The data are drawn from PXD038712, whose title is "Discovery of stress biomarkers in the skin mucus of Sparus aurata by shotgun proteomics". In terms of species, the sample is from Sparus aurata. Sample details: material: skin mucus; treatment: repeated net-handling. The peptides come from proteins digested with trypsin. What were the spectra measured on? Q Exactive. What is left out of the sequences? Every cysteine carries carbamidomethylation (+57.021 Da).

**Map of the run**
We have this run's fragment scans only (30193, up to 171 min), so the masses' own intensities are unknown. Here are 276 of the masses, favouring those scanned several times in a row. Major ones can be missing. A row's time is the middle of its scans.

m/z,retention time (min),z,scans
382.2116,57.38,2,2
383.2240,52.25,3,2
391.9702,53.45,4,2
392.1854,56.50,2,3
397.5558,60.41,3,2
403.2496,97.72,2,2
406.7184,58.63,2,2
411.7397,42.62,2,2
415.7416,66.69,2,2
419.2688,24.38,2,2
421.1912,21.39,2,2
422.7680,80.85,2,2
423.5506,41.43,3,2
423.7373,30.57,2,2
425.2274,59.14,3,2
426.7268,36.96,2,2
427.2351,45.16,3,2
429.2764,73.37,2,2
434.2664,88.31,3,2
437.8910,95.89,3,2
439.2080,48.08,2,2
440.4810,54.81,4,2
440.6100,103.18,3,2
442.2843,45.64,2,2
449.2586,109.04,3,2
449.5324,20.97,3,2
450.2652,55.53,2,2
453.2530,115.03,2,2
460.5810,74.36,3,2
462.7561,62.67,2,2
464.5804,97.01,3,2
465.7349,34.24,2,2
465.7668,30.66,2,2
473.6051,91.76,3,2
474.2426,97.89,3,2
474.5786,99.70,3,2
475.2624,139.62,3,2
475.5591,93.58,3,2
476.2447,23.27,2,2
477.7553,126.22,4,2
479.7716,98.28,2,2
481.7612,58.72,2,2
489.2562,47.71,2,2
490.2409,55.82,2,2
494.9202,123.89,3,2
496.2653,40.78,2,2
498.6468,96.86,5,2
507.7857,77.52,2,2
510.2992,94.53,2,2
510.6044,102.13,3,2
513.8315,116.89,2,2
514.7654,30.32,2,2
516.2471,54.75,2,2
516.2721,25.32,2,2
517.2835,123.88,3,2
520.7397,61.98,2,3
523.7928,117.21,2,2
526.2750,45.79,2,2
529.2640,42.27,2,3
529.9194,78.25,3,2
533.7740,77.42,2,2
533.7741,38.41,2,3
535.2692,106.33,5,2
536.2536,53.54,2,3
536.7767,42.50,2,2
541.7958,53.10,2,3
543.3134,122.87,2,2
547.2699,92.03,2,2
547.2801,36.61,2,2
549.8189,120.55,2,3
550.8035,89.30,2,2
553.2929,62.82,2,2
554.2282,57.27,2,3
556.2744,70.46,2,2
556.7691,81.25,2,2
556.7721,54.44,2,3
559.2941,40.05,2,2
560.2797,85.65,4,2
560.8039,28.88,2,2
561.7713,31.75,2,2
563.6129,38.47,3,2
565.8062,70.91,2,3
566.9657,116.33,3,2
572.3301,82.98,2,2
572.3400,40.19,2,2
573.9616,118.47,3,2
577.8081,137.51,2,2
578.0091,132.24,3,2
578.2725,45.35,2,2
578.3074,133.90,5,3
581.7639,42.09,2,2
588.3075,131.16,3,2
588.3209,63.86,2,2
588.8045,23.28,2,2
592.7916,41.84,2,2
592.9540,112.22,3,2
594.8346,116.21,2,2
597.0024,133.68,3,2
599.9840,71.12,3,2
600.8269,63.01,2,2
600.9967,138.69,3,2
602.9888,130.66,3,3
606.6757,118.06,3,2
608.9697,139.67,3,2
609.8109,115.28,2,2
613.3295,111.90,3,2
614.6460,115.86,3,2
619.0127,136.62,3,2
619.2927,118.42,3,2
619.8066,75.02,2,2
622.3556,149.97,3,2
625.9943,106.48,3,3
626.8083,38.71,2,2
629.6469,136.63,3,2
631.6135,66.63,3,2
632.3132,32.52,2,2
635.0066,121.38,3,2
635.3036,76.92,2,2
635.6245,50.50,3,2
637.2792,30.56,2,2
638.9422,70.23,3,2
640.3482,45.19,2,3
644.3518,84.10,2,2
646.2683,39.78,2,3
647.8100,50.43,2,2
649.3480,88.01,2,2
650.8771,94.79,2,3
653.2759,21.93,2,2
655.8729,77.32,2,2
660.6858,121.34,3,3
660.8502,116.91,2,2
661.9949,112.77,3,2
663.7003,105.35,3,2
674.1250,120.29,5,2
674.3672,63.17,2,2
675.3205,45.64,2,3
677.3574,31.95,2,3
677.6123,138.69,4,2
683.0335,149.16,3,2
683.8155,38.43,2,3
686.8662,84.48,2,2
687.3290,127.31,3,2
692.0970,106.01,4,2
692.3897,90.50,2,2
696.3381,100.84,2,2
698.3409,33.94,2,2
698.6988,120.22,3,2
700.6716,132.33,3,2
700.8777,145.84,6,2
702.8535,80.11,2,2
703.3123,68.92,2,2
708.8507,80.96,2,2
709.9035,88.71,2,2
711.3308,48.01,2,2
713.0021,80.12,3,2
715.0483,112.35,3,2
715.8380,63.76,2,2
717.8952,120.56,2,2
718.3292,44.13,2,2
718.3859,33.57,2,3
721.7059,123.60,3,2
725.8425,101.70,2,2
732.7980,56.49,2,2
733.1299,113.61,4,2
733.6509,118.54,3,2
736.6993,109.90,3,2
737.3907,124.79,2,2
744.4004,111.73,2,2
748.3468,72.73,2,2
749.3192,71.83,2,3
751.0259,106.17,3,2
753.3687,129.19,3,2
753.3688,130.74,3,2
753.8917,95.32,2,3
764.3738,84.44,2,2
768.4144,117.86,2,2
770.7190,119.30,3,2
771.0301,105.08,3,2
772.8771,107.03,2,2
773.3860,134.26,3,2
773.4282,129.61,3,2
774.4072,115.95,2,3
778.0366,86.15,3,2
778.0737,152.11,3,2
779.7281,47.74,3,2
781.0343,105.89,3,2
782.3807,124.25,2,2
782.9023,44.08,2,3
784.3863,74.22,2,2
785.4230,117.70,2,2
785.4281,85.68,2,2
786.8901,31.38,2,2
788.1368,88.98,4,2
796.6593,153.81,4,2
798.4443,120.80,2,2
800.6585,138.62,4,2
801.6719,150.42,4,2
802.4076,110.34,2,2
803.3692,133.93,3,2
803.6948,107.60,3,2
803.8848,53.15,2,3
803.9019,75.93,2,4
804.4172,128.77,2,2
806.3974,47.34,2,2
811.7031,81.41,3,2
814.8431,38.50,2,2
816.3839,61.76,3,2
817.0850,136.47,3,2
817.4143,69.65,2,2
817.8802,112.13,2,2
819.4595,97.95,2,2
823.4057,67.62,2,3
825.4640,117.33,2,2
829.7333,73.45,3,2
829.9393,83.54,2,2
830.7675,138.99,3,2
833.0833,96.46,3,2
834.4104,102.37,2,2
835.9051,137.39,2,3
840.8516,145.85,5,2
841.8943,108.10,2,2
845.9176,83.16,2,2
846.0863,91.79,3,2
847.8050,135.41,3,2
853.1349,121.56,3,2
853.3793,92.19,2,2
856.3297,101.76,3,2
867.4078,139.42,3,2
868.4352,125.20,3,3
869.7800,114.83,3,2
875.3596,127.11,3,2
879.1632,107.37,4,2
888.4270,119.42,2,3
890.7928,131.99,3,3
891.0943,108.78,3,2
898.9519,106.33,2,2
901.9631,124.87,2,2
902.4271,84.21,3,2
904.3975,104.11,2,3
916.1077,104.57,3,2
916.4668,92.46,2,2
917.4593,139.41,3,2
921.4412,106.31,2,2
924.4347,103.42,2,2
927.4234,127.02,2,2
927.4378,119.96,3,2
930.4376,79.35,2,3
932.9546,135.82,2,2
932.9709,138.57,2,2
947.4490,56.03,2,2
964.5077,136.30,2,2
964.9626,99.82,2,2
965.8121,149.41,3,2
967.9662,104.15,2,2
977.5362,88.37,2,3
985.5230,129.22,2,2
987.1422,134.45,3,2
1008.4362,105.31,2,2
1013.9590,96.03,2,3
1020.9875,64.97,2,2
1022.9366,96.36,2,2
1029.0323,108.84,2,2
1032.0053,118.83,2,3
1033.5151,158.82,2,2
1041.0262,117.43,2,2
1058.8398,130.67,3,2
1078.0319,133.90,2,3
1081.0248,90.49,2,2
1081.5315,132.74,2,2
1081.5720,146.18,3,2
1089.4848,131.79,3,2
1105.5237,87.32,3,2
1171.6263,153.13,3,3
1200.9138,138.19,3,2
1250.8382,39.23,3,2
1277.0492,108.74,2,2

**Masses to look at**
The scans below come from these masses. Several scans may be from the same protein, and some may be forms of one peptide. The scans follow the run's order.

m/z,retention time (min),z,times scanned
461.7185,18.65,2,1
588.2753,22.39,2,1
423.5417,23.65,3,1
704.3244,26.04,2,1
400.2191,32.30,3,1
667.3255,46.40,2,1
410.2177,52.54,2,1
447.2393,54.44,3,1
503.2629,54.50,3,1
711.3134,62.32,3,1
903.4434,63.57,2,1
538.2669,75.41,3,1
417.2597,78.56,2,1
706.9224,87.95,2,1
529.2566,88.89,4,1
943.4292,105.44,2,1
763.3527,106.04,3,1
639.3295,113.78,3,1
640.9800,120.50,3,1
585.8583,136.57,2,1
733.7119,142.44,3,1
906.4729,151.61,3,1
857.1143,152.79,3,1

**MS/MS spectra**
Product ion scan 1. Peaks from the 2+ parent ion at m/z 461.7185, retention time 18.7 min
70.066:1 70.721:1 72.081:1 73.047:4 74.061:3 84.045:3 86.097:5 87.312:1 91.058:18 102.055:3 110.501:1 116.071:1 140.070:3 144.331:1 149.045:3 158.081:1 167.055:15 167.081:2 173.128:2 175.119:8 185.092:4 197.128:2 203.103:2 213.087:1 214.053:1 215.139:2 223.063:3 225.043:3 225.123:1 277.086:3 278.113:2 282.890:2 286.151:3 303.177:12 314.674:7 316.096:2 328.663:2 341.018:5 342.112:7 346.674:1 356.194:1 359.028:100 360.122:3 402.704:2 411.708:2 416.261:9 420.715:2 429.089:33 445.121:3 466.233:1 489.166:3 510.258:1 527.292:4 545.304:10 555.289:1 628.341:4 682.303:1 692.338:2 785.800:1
Annotated peaks: y1 +R at 175.12, y2 +Q at 303.18, y3 +I at 416.26, y4 +E at 545.30, y5 +M[Oxidation] at 692.34, y5 2+ at 346.67, y2-NH3 at 286.15, y4-H2O at 527.29, y5-CH4SO at 628.34, y5-CH4SO 2+ at 314.67, b2-H2O at 213.09, b3-H2O at 360.12, b4-H2O at 489.17, a1 at 102.06, a2 at 203.10, imm(T) at 74.06, imm(E-H2O) at 84.05, imm(L/I) at 86.10
Peptide candidates: {"ETM[Oxidation]EIQR": "near certain, 99%"}

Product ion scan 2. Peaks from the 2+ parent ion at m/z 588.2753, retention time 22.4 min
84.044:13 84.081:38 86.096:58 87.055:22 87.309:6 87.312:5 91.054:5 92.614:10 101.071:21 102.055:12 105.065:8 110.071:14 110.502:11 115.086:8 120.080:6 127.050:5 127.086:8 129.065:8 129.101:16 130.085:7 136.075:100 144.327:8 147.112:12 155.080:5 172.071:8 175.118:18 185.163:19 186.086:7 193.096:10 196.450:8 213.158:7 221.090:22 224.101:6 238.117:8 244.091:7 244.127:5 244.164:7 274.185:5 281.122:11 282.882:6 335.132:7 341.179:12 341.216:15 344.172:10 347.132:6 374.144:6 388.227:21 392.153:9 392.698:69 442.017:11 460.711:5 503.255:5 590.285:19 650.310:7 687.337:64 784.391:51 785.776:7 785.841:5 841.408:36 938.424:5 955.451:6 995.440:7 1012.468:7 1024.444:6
Annotated peaks: y1 +R at 175.12, y4 +AAA at 388.23, y5 +D at 503.26, y6 +S at 590.29, y7 +P at 687.34, y7 2+ at 344.17, y8 +P at 784.39, y8 2+ at 392.70, y9 +G at 841.41, y10 +N at 955.45, y11 +G at 1012.47, b2 +YG at 221.09, b3 +N at 335.13, b4 +G at 392.15, y10-NH3 at 938.42, y11-NH3 at 995.44, b4-H2O at 374.14, a2 at 193.10, GP-CO internal at 127.09, GP internal at 155.08, GN internal at 172.07, imm(N) at 87.06, imm(Y) at 136.08
Peptide candidates: {"YGNGPPSDAAAR": "near certain, 99%"}

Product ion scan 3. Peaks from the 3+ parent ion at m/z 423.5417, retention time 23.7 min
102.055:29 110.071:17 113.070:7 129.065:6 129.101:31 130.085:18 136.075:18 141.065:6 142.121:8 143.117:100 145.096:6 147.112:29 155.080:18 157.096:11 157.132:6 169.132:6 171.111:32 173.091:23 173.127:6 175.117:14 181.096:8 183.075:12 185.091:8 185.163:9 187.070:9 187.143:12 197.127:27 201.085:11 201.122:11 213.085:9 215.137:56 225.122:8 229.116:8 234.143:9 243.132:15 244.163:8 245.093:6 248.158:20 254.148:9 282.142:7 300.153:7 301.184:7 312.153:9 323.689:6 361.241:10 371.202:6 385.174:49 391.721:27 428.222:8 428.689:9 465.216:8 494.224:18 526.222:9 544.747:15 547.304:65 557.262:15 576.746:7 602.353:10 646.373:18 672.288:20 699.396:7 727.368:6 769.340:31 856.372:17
Annotated peaks: y1 +K at 147.11, y2 +S at 234.14, y3 +H at 371.20, y4 +G at 428.22, y5 +E at 557.26, y6 +D at 672.29, y7 +P at 769.34, y7 2+ at 385.17, y8 +S at 856.37, y8 2+ at 428.69, b2 +AV at 171.11, b3 +E at 300.15, y1-H2O at 129.10, y1-NH3 at 130.09, b3-H2O at 282.14, a2 at 143.12, imm(E) at 102.06, imm(H) at 110.07
Peptide candidates: {"AVELSPDEGHSK": "near certain, 99%"}

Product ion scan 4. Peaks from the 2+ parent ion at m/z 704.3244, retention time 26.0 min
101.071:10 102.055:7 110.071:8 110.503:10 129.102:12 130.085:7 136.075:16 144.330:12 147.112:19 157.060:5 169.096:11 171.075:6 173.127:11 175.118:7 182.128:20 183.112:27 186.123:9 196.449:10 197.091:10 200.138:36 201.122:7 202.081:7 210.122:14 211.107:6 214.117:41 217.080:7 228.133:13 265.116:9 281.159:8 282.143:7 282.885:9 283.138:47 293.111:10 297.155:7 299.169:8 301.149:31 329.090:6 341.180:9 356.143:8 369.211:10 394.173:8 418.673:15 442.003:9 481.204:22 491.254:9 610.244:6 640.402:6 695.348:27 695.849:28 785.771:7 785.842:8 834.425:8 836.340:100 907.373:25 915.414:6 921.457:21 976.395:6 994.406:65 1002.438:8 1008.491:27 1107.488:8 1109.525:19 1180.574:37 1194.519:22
Annotated peaks: y1 +K at 147.11, y3 +CS at 394.17, y4 +S at 481.20, y5 +E at 610.24, y7 +PE at 836.34, y7 2+ at 418.67, y8 +A at 907.37, y9 +S at 994.41, y10 +I at 1107.49, y11 +S at 1194.52, b2 +VN at 214.12, b3 +S at 301.15, y1-H2O at 129.10, y1-NH3 at 130.09, y9-H2O at 976.40, b2-NH3 at 197.09, b3-H2O at 283.14, a2 at 186.12, AP internal at 169.10, SI-CO internal at 173.13, SI-H2O internal at 183.11, SI internal at 201.12, NS internal at 202.08, ES internal at 217.08, PEE internal at 356.14, ISAP internal at 369.21, imm(E) at 102.06
Peptide candidates: {"VNSISAPEESCSK": "near certain, 99%"}
Probably mixed in: QVATSSETLQTSR/2 at m/z 704.36, with y1 at 175.12, b2 at 228.13, b3 at 299.17, y4 at 491.25, y7 at 834.43, y8 at 921.46, y9 at 1008.49, y11 at 1180.57

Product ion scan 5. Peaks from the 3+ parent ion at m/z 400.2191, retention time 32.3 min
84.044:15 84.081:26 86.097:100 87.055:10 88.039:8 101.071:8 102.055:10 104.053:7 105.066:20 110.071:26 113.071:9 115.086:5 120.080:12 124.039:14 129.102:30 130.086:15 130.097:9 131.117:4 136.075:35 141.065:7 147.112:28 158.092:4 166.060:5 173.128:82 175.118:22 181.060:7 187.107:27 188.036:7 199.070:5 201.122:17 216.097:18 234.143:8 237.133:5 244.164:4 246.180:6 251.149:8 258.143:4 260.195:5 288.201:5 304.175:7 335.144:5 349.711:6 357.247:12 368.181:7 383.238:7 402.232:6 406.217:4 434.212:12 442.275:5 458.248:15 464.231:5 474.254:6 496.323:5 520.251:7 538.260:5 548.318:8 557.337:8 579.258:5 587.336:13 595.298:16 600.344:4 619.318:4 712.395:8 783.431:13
Annotated peaks: y1 +K at 147.11, y2 +V at 246.18, y3 +H at 383.24, y4 +L at 496.32, y6 +SE at 712.40, y7 +A at 783.43, b2 +SL at 201.12, y1-H2O at 129.10, y1-NH3 at 130.09, a2 at 173.13, imm(E-H2O) at 84.04, imm(K-NH3) at 84.08, imm(L/I) at 86.10, imm(Q) at 101.07, imm(E) at 102.06, imm(H) at 110.07
Peptide candidates: {"SLSQASELHVK": "near certain, 99%"}

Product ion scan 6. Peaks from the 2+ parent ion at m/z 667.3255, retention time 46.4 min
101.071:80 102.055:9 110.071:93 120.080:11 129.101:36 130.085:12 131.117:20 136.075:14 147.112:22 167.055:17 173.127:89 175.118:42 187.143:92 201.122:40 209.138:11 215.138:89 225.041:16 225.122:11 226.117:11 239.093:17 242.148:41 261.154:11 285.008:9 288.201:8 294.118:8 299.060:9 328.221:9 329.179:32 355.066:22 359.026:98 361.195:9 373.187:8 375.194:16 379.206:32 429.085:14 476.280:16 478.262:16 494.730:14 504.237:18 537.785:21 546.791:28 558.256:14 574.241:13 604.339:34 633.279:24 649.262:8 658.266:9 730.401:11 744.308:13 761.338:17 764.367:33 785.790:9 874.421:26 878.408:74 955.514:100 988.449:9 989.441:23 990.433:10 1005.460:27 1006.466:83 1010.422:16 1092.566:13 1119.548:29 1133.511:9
Annotated peaks: y1 +K at 147.11, y2 +N at 261.15, y3 +N at 375.19, y4 +E at 504.24, y5 +E at 633.28, y6 +Q at 761.34, y7 +L at 874.42, y8 +M at 1005.46, y9 +Q at 1133.51, b2 +SL at 201.12, b3 +Q at 329.18, y1-H2O at 129.10, y1-NH3 at 130.09, y6-NH3 at 744.31, y9-H2O 2+ at 558.26, a2 at 173.13, LQM internal at 373.19, imm(Q) at 101.07, imm(E) at 102.06
Peptide candidates: {"SLQMLQEENNK": "near certain, 99%"}
Probably mixed in: TLIQNCGASTIR/2 at m/z 667.35, with y1 at 175.12, b2 at 215.14, y2 at 288.20, b3 at 328.22, y4 at 476.28, y6 at 604.34, y7 at 764.37, y8 at 878.41, y9 at 1006.47, y10 at 1119.55

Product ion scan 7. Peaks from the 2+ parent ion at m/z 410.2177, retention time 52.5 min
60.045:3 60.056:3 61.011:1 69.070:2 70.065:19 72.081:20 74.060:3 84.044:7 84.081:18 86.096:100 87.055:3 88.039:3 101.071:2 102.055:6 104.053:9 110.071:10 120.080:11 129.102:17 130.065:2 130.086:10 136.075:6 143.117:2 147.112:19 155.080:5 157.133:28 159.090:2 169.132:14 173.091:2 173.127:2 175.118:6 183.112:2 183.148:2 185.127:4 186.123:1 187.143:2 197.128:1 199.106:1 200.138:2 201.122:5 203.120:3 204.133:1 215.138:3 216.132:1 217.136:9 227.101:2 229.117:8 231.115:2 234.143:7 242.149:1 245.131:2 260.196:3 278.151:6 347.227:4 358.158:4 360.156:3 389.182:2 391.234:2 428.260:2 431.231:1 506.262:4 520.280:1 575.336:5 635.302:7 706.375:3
Annotated peaks: y1 +K at 147.11, y2 +M at 278.15, y4 +LE at 520.28, y5 +D at 635.30, b2 +AI at 185.13, y1-H2O at 129.10, y1-NH3 at 130.09, y3-H2O at 389.18, a2 at 157.13, ID-CO internal at 201.12, ID internal at 229.12, DLE internal at 358.16, imm(E-H2O) at 84.04, imm(K-NH3) at 84.08, imm(L/I) at 86.10, imm(D) at 88.04, imm(E) at 102.06, imm(M) at 104.05
Peptide candidates: {"AIDLEMK": "long shot, 30%", "another sequence or form": "likely, 70%"}

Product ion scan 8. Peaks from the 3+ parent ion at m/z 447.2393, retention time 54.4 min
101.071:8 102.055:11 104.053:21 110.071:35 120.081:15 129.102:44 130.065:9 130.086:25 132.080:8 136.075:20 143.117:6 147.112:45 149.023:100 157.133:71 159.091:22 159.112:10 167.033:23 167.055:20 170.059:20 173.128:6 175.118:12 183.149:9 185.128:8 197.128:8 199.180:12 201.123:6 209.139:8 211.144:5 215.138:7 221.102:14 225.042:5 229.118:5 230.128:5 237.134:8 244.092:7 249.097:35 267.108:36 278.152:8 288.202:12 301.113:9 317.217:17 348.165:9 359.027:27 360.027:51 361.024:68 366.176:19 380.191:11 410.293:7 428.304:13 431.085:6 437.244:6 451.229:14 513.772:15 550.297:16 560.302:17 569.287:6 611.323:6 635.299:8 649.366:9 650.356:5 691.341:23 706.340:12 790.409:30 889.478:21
Annotated peaks: y1 +K at 147.11, y3 +GL at 317.22, y3 2+ at 159.11, y5 +NE at 560.30, y6 +M at 691.34, y7 +V at 790.41, y8 +V at 889.48, y9 2+ +H at 513.77, b2 +AI at 185.13, b4 +EH at 451.23, b5 +V at 550.30, b6 +V at 649.37, y1-H2O at 129.10, y1-NH3 at 130.09, y10-H2O 2+ at 569.29, a2 at 157.13, NEG internal at 301.11, EHV-H2O internal at 348.17, EHV internal at 366.18, IEH internal at 380.19, imm(E) at 102.06, imm(M) at 104.05, imm(H) at 110.07
Peptide candidates: {"AIEHVVMNEGLK": "near certain, 99%"}

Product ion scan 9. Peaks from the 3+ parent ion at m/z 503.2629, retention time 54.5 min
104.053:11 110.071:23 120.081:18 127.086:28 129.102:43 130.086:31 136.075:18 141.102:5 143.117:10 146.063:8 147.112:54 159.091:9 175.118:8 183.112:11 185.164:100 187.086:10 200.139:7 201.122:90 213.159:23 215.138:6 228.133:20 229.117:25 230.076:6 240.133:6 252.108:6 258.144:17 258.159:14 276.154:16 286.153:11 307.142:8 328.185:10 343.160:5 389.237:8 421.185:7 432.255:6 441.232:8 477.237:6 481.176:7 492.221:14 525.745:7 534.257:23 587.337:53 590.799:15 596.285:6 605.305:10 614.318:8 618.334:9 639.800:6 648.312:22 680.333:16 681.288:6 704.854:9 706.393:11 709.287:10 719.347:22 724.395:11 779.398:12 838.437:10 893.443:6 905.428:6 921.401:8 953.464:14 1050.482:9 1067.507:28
Annotated peaks: y1 +K at 147.11, y2 +E at 276.15, y3 +L at 389.24, y5 +PT at 587.34, y6 +H at 724.40, y7 +N at 838.44, y8 +D at 953.46, y8 2+ at 477.24, y9 +N at 1067.51, y9 2+ at 534.26, y10 2+ +I at 590.80, y11 2+ +D at 648.31, y12 2+ +L at 704.85, b2 +VL at 213.16, b3 +D at 328.19, y1-H2O at 129.10, y1-NH3 at 130.09, y2-H2O at 258.14, y9-NH3 at 1050.48, y9-NH3 2+ at 525.75, y11-NH3 2+ at 639.80, a2 at 185.16, IN-CO internal at 200.14, LD-CO internal at 201.12, TL internal at 215.14, IN internal at 228.13, LD internal at 229.12, ND internal at 230.08, NH internal at 252.11, DIN internal at 343.16, PTLE internal at 441.23, NDNH internal at 481.18, imm(H) at 110.07
Peptide candidates: {"VLDINDNHPTLEK": "near certain, 99%"}

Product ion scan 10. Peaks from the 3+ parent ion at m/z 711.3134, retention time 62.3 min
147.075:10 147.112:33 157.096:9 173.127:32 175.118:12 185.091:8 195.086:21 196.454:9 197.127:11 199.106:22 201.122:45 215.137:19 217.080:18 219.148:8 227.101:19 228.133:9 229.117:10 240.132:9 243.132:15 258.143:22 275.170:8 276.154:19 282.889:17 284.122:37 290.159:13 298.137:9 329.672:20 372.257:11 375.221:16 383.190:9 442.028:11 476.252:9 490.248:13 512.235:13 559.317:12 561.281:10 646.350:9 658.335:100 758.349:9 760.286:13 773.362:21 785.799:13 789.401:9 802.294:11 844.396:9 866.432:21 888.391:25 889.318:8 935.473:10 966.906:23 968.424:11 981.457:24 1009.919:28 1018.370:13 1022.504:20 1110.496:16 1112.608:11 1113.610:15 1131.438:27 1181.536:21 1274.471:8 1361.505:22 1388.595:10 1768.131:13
Annotated peaks: y1 +K at 147.11, y2 +E at 276.15, y3 +V at 375.22, y4 +D at 490.25, y5 +A at 561.28, y6 +P at 658.34, y6 2+ at 329.67, y7 +D at 773.36, y8 +D at 888.39, y12 at 1388.60, y17 2+ at 1009.92, b2 +IS at 201.12, y2-H2O at 258.14, a2 at 173.13, DPA internal at 284.12, PADV internal at 383.19, PADVE internal at 512.24
Peptide candidates: {"ISYQDHEEELDDPADVEK": "near certain, 99%"}

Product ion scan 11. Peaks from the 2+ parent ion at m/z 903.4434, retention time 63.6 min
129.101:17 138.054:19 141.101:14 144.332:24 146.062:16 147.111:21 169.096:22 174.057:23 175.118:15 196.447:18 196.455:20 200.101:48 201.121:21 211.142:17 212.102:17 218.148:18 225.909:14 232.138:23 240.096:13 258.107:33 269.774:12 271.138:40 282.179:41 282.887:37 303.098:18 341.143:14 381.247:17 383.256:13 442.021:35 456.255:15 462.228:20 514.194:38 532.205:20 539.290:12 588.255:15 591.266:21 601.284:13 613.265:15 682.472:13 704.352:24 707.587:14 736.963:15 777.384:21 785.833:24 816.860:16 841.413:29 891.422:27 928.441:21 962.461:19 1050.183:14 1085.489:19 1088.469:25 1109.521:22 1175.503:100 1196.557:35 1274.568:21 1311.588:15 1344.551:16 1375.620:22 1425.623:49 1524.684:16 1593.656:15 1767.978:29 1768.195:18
Annotated peaks: y1 +R at 175.12, y8 at 777.38, y9 +N at 891.42, y10 +A at 962.46, y11 +F at 1109.52, y12 +S at 1196.56, y13 +D at 1311.59, y14 +N at 1425.62, y15 +V at 1524.68, b2 +AP at 169.10, b3 +L at 282.18, b4 +V at 381.25, a2 at 141.10, QAA internal at 271.14
Peptide candidates: {"APLVNDSFANSQAASASR": "near certain, 99%"}

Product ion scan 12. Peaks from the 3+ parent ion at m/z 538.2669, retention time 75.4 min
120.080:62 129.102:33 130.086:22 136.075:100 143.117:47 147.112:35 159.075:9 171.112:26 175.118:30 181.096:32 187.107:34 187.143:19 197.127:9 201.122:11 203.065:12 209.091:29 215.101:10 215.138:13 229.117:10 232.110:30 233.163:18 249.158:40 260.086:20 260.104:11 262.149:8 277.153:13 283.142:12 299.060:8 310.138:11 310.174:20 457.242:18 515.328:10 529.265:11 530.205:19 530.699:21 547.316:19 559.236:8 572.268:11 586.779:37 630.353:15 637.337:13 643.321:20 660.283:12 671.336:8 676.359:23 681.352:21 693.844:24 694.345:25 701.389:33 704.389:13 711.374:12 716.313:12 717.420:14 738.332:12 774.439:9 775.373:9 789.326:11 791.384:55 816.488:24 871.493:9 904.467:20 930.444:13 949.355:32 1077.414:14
Annotated peaks: y1 +K at 147.11, y2 +Y at 310.17, y3 +F at 457.24, y4 +D at 572.27, y5 +V at 671.34, y8 2+ +RET at 529.27, y9 2+ +D at 586.78, y10 2+ +L at 643.32, y11 2+ +T at 693.84, y1-H2O at 129.10, y1-NH3 at 130.09, b2-H2O at 209.09, b3-H2O at 310.14, b6-H2O at 694.35, imm(F) at 120.08, imm(Y) at 136.08
Peptide candidates: {"EPTLDRETVDFYK": "near certain, 99%"}
Probably mixed in: LYFLQCETCHSR/3 at m/z 538.58, with y1 at 175.12, y2 at 262.15, b2 at 277.15, y4 at 559.24, y5 at 660.28, y6 at 789.33, y7 at 949.36, y8 at 1077.41

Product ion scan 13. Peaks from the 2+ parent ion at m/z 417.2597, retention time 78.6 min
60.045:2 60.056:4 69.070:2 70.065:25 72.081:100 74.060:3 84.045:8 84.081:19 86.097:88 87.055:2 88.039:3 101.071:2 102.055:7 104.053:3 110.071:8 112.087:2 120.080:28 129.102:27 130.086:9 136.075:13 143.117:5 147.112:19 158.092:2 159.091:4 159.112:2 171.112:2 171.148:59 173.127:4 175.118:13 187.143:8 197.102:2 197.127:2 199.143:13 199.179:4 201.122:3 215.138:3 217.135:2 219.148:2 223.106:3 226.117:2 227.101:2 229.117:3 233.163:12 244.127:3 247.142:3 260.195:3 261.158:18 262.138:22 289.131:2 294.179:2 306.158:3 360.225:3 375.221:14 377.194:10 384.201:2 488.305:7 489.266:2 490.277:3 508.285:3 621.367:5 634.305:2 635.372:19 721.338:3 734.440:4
Annotated peaks: y1 +K at 147.11, y2 +D at 262.14, y3 +I at 375.22, y4 +L at 488.31, y5 +F at 635.37, y6 +V at 734.44, b2 +VV at 199.14, y1-H2O at 129.10, y1-NH3 at 130.09, y2-H2O at 244.13, a2 at 171.15, ID-CO internal at 201.12, VF-CO internal at 219.15, ID internal at 229.12, FL-CO internal at 233.16, VF internal at 247.14, FL internal at 261.16, VFL internal at 360.23, FLID internal at 489.27, imm(V) at 72.08, imm(K-NH3) at 84.08, imm(L/I) at 86.10, imm(D) at 88.04, imm(F) at 120.08
Peptide candidates: {"VVFLIDK": "near certain, 99%"}

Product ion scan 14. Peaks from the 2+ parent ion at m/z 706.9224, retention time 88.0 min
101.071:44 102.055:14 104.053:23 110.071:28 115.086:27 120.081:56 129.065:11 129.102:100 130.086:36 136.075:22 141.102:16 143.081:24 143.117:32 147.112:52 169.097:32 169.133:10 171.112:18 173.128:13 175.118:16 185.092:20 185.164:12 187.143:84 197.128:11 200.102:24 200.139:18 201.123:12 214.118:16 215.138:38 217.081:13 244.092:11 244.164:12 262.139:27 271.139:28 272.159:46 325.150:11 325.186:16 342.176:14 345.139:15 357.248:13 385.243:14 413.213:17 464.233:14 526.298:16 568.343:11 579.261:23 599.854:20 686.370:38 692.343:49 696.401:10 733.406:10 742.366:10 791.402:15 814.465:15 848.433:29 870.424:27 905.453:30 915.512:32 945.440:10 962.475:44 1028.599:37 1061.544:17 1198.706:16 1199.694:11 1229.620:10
Annotated peaks: y1 +K at 147.11, y2 +D at 262.14, y6 at 686.37, y7 +K at 814.47, y8 +T at 915.51, y9 +L at 1028.60, y11 +GI at 1198.71, y11 2+ at 599.85, b2 +TL at 215.14, b3 +G at 272.16, b4 +I at 385.24, y1-H2O at 129.10, y1-NH3 at 130.09, b2-H2O at 197.13, a2 at 187.14, a3 at 244.16, a4 at 357.25
Peptide candidates: {"TLGILTKPDLVDK": "near certain, 99%"}
Probably mixed in: NLKPVGSMQFLGDEETVKK/3 at m/z 707.37, with b7 at 696.40, y6 at 733.41, y7 at 848.43, y8 at 905.45

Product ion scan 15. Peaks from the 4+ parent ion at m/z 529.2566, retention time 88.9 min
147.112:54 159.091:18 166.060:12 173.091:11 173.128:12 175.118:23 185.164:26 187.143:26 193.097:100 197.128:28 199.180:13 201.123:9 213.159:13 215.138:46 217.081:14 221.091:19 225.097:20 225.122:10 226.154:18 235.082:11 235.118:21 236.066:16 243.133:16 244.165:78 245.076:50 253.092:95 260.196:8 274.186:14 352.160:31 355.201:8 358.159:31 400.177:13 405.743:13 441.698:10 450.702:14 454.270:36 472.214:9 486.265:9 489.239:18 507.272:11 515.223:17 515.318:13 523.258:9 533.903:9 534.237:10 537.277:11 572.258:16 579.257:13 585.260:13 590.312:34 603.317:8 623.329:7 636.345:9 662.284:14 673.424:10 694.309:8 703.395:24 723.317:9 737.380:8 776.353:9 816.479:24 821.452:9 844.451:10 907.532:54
Annotated peaks: y1 +K at 147.11, y2 +P at 244.17, y5 +ATV at 515.32, y7 2+ +GH at 355.20, b2 +DH at 253.09, b3 +V at 352.16, b4 +Y at 515.22, b5 +F at 662.28, b6 2+ +H at 400.18, b7 2+ +T at 450.70, b13 3+ at 533.90, y2-H2O at 226.15, b2-H2O at 235.08, b7-H2O 2+ at 441.70, b11-H2O 2+ at 694.31, a2 at 225.10, b13 3+ 13C at 534.24
Peptide candidates: {"DHVYFHTLYNDGHATVPK": "near certain, 99%"}

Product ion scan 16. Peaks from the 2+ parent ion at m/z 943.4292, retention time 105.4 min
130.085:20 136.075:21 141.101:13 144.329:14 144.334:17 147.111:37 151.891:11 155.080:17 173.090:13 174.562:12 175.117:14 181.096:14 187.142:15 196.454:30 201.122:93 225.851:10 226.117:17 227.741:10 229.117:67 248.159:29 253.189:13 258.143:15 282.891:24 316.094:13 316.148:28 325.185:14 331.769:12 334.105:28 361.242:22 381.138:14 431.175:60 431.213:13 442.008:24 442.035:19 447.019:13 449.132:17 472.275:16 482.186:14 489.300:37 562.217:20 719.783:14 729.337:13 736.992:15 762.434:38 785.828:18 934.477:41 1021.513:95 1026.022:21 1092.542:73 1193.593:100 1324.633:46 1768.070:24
Annotated peaks: y1 +K at 147.11, y2 +T at 248.16, y3 +L at 361.24, y4 +Q at 489.30, y7 +SSV at 762.43, y9 +GD at 934.48, y10 +S at 1021.51, y11 +A at 1092.54, y12 +T at 1193.59, y13 +M at 1324.63, b2 +DI at 229.12, b3 +S at 316.15, b4 +D at 431.18, b5 +M at 562.22, y1-NH3 at 130.09, y4-NH3 at 472.28, a2 at 201.12, TA-H2O internal at 155.08, TA internal at 173.09, SDM-H2O internal at 316.09, SDM internal at 334.11
Peptide candidates: {"DISDMMTASGDSSVQLTK": "near certain, 99%"}

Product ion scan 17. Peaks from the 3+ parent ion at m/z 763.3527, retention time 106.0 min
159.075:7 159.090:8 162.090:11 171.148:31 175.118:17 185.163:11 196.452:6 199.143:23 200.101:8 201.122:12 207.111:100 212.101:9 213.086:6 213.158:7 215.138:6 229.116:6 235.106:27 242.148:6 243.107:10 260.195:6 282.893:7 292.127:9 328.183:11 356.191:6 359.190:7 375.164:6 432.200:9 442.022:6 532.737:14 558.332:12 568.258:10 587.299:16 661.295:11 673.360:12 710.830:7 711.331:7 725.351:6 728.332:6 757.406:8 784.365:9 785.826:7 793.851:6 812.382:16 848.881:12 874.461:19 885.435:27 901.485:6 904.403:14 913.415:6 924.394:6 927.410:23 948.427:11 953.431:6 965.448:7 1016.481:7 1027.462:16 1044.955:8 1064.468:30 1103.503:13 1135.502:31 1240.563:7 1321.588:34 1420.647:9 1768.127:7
Annotated peaks: y1 +R at 175.12, y6 at 725.35, y7 +S at 812.38, y8 +D at 927.41, y9 +H at 1064.47, y9 2+ at 532.74, y10 +A at 1135.50, y10 2+ at 568.26, y11 +W at 1321.59, y11 2+ at 661.30, y12 +V at 1420.65, y12 2+ at 710.83, y13 2+ +F at 784.37, y14 2+ +E at 848.88, y16 2+ +AQ at 948.43, y18 2+ +GT at 1027.46, b2 +SF at 235.11, b3 +G at 292.13, y15-NH3 2+ at 904.40, b4-H2O at 375.16, a2 at 207.11, GT internal at 159.08, AQ internal at 200.10, imm(W) at 159.09, y12 2+ 13C at 711.33
Peptide candidates: {"SFGTAQEFVWAHDSSQYATR": "near certain, 99%"}

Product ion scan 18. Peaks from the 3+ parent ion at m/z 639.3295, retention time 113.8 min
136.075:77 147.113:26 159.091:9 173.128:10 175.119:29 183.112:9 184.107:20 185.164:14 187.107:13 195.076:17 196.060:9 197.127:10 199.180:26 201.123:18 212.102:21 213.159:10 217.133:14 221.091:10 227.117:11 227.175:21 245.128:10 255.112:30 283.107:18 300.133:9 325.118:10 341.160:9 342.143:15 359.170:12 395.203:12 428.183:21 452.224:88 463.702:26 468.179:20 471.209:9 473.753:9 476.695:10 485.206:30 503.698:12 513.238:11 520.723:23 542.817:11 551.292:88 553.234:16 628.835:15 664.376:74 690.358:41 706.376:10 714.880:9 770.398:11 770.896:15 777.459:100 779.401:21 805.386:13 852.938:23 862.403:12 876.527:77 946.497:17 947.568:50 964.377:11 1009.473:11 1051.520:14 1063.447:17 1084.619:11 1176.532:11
Annotated peaks: y1 +R at 175.12, y3 +YG at 395.20, y4 +G at 452.22, y5 +V at 551.29, y6 +L at 664.38, y7 +L at 777.46, y8 +V at 876.53, y9 +A at 947.57, y10 +H at 1084.62, y10 2+ at 542.82, y13 2+ +ETN at 714.88, y14 2+ +E at 779.40, y15 2+ +F at 852.94, b2 +NP at 212.10, b3 +F at 359.17, b8 2+ at 485.21, b9 2+ +A at 520.72, y14-H2O 2+ at 770.40, y14-NH3 2+ at 770.90, b2-NH3 at 195.08, b3-H2O at 341.16, b3-NH3 at 342.14, b8-NH3 2+ at 476.70, a2 at 184.11, VL-CO internal at 185.16, LL-CO internal at 199.18, VL internal at 213.16, PF-CO internal at 217.13, GY internal at 221.09, LL internal at 227.18, PF internal at 245.13, imm(Y) at 136.08
Peptide candidates: {"NPFEETNHAVLLVGYGR": "near certain, 99%"}

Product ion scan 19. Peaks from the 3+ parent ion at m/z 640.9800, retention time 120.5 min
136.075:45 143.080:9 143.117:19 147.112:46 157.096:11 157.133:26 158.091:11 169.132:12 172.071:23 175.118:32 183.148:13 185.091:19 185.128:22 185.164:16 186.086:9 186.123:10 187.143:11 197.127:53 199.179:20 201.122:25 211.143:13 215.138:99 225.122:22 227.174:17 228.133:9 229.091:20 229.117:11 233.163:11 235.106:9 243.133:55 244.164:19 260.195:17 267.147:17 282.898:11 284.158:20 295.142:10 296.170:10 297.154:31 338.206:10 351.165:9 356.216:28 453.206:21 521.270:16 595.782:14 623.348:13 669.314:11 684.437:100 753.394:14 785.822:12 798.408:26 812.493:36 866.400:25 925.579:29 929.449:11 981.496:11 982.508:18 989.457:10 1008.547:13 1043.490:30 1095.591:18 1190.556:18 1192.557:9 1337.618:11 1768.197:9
Annotated peaks: y1 +K at 147.11, y2 +L at 260.20, y7 at 798.41, y8 +M at 929.45, y9 +N at 1043.49, y10 +F at 1190.56, y10 2+ at 595.78, y11 +F at 1337.62, y11 2+ at 669.31, b2 +EI at 243.13, b2-H2O at 225.12, b5-H2O at 453.21, a2 at 215.14, GNG internal at 229.09
Peptide candidates: {"EIGNGIFFNMDNHATLK": "near certain, 99%"}

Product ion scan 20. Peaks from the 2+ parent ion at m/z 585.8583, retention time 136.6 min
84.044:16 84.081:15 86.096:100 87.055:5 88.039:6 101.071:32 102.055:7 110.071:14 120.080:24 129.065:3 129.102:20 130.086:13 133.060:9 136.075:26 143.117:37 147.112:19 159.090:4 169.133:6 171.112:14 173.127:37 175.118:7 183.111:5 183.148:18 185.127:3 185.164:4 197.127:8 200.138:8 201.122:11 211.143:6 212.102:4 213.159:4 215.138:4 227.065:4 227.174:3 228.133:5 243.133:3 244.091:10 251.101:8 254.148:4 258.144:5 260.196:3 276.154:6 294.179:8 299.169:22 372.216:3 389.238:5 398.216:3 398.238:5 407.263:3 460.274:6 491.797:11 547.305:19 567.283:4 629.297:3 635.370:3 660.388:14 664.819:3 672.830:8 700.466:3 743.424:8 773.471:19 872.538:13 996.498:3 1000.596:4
Annotated peaks: y1 +K at 147.11, y2 +E at 276.15, y3 +L at 389.24, y4 +A at 460.27, y5 +S at 547.31, y6 +L at 660.39, y7 +L at 773.47, y8 +V at 872.54, y9 +Q at 1000.60, b2 +GI at 171.11, b3 +Q at 299.17, b4 +V at 398.24, y1-H2O at 129.10, y1-NH3 at 130.09, y2-H2O at 258.14, y9-H2O 2+ at 491.80, a2 at 143.12, LS-CO internal at 173.13, LS-H2O internal at 183.11, AL internal at 185.13, VL-CO internal at 185.16, QV-CO internal at 200.14, LS internal at 201.12, VL internal at 213.16, LE-CO internal at 215.14, LL internal at 227.17, QV internal at 228.13, LE internal at 243.13, imm(E-H2O) at 84.04, imm(K-NH3) at 84.08, imm(L/I) at 86.10, imm(Q) at 101.07, imm(E) at 102.06
Peptide candidates: {"GIQVLLSALEK": "near certain, 99%"}

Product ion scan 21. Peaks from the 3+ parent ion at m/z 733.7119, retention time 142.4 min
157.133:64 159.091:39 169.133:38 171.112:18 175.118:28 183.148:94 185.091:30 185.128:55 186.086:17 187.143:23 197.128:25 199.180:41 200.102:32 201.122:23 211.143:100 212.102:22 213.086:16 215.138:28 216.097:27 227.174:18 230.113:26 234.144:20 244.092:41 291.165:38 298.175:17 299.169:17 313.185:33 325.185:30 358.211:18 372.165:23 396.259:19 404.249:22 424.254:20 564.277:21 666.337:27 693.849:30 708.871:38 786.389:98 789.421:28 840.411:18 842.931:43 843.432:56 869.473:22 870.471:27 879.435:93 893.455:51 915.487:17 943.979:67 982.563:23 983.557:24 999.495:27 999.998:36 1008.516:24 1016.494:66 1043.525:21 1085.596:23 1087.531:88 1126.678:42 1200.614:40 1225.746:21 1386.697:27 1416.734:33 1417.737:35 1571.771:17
Annotated peaks: y2 +SK at 234.14, y3 +G at 291.17, y4 +L at 404.25, y5 +C at 564.28, y8 +FPA at 879.44, y9 +H at 1016.49, y10 +A at 1087.53, y11 +I at 1200.61, y12 +W at 1386.70, y12 2+ at 693.85, y14 +GQ at 1571.77, y14 2+ at 786.39, y15 2+ +L at 842.93, y16 2+ +T at 893.46, y17 2+ +T at 943.98, y19 2+ +AQ at 1043.53, b2 +IA at 185.13, b3 +Q at 313.19, y18-NH3 2+ at 999.50, a2 at 157.13, LG internal at 171.11, GQ internal at 186.09, TL-CO internal at 187.14, TL-H2O internal at 197.13, AQ internal at 200.10, QT-H2O internal at 212.10, TL internal at 215.14, QT internal at 230.11, LGQ internal at 299.17, GQW internal at 372.17, imm(W) at 159.09, y15 2+ 13C at 843.43, y18-NH3 2+ 13C at 1000.00
Peptide candidates: {"IAQTTLGQWIAHFPACLGSK": "very likely, 90%"}

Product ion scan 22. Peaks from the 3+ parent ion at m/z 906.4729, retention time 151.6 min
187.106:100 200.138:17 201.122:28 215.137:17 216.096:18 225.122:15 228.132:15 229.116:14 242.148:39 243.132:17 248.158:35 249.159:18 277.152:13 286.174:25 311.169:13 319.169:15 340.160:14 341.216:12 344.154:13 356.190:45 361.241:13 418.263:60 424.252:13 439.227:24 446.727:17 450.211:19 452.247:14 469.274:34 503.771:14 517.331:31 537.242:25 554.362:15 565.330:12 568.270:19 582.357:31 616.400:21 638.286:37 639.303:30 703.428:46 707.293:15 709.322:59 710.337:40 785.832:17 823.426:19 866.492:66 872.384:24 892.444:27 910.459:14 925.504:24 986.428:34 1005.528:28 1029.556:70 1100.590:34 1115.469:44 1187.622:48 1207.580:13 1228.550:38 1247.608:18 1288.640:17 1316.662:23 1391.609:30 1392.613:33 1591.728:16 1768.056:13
Annotated peaks: y2 +TK at 248.16, y3 +L at 361.24, y4 +G at 418.26, y5 +V at 517.33, y6 +V at 616.40, y7 +S at 703.43, y8 +Y at 866.49, y9 +Y at 1029.56, y10 +A at 1100.59, y11 +S at 1187.62, y12 +E at 1316.66, b2 +LQ at 242.15, b3 +N at 356.19, b4 +L at 469.27, b5 +L at 582.36, b8 +SQQ at 925.50, b11 +FTD at 1288.64, y4-NH3 2+ at 201.12, b2-NH3 at 225.12, b4-NH3 at 452.25, b5-NH3 at 565.33, a5 at 554.36, SV internal at 187.11, NL-CO internal at 200.14, LT internal at 215.14, SQ internal at 216.10, NL internal at 228.13, DL internal at 229.12, LE internal at 243.13, SVV internal at 286.17, NLL internal at 341.22, SQQ internal at 344.15
Peptide candidates: {"LQNLLSQQFTDLESAYYSVVGLTK": "near certain, 99%"}

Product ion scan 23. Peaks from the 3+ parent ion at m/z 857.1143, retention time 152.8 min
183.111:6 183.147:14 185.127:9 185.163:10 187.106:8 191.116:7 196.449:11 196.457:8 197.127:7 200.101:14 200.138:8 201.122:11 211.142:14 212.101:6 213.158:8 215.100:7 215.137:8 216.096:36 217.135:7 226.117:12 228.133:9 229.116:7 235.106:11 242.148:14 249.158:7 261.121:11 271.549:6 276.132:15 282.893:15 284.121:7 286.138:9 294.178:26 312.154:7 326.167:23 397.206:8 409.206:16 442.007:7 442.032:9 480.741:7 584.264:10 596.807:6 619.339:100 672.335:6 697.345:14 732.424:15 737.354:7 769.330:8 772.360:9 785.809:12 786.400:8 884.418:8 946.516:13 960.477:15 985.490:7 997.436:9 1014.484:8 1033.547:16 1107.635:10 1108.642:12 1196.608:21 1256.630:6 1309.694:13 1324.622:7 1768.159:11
Annotated peaks: y2 +FK at 294.18, y3 +D at 409.21, y5 +PL at 619.34, y6 +I at 732.42, y8 +DV at 946.52, y9 +S at 1033.55, y10 +Y at 1196.61, y11 +L at 1309.69, b2 +SQ at 216.10, b8 at 786.40, b10 +QA at 985.49, b6-H2O at 584.26, b7-H2O at 697.35, VDA internal at 286.14, PLD internal at 326.17
Peptide candidates: {"SQVDATIAQAFQLYSDVIPLDFK": "near certain, 99%"}

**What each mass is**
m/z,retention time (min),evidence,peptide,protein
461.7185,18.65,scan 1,ETM[Oxidation]EIQR,SBDS
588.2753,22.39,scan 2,YGNGPPSDAAAR,a variant or close relative of Mx3
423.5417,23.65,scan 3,AVELSPDEGHSK,si:dkey-12j5.1
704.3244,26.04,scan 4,VNSISAPEESCSK,smc5
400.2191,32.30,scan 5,SLSQASELHVK,CLIP1
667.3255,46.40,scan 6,SLQMLQEENNK,CLIP1
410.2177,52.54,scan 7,AIDLEMK (only a guess),"ANXA1, if the peptide is right"
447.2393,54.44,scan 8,AIEHVVMNEGLK,GFUS
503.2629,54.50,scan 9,VLDINDNHPTLEK,Uncharacterized LOC115591284 (A0A671UTC1)
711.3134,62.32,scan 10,ISYQDHEEELDDPADVEK,a variant or close relative of Mx3
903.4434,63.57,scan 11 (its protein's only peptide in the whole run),APLVNDSFANSQAASASR,muc13b (rests on one peptide)
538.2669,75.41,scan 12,EPTLDRETVDFYK,Uncharacterized LOC115591284 (A0A671UTC1)
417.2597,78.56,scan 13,VVFLIDK,Mx3
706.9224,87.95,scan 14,TLGILTKPDLVDK,Mx3
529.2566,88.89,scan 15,DHVYFHTLYNDGHATVPK,Mx3
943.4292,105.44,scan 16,DISDMMTASGDSSVQLTK,CLIP1
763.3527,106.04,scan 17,SFGTAQEFVWAHDSSQYATR,Coatomer subunit beta' (A0A671W6E6)
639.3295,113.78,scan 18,NPFEETNHAVLLVGYGR,CTSC
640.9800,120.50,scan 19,EIGNGIFFNMDNHATLK,Mx3
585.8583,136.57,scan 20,GIQVLLSALEK,si:dkey-12j5.1
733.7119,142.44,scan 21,IAQTTLGQWIAHFPACLGSK,MPI
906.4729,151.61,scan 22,LQNLLSQQFTDLESAYYSVVGLTK,RPN2
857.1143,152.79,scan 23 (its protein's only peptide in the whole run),SQVDATIAQAFQLYSDVIPLDFK,Peptidase metallopeptidase domain-containing protein (A0A671VBV8) (rests on one peptide)

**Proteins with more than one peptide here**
- Scans 2, 10, 13, 14, 15 and 19: 6 peptides of Interferon-induced GTP-binding protein Mx (Mx3, C0L0J3) or of its close relatives.
- Scans 3 and 20: 2 peptides of Si:dkey-12j5.1 (si:dkey-12j5.1, A0A671TP69). These scans cover residues 113-124 and 144-154 of its 418 residues.
- Scans 5, 6 and 16: 3 peptides of CAP-Gly domain containing linker protein 1 (CLIP1, A0A671VVG4). These scans cover residues 896-913, 999-1009 and 1963-1973 of its 2240 residues.
- Scans 9 and 12: 2 peptides of Uncharacterized LOC115591284 (LOC115591284, A0A671UTC1). These scans cover residues 210-222 and 247-259 of its 2029 residues.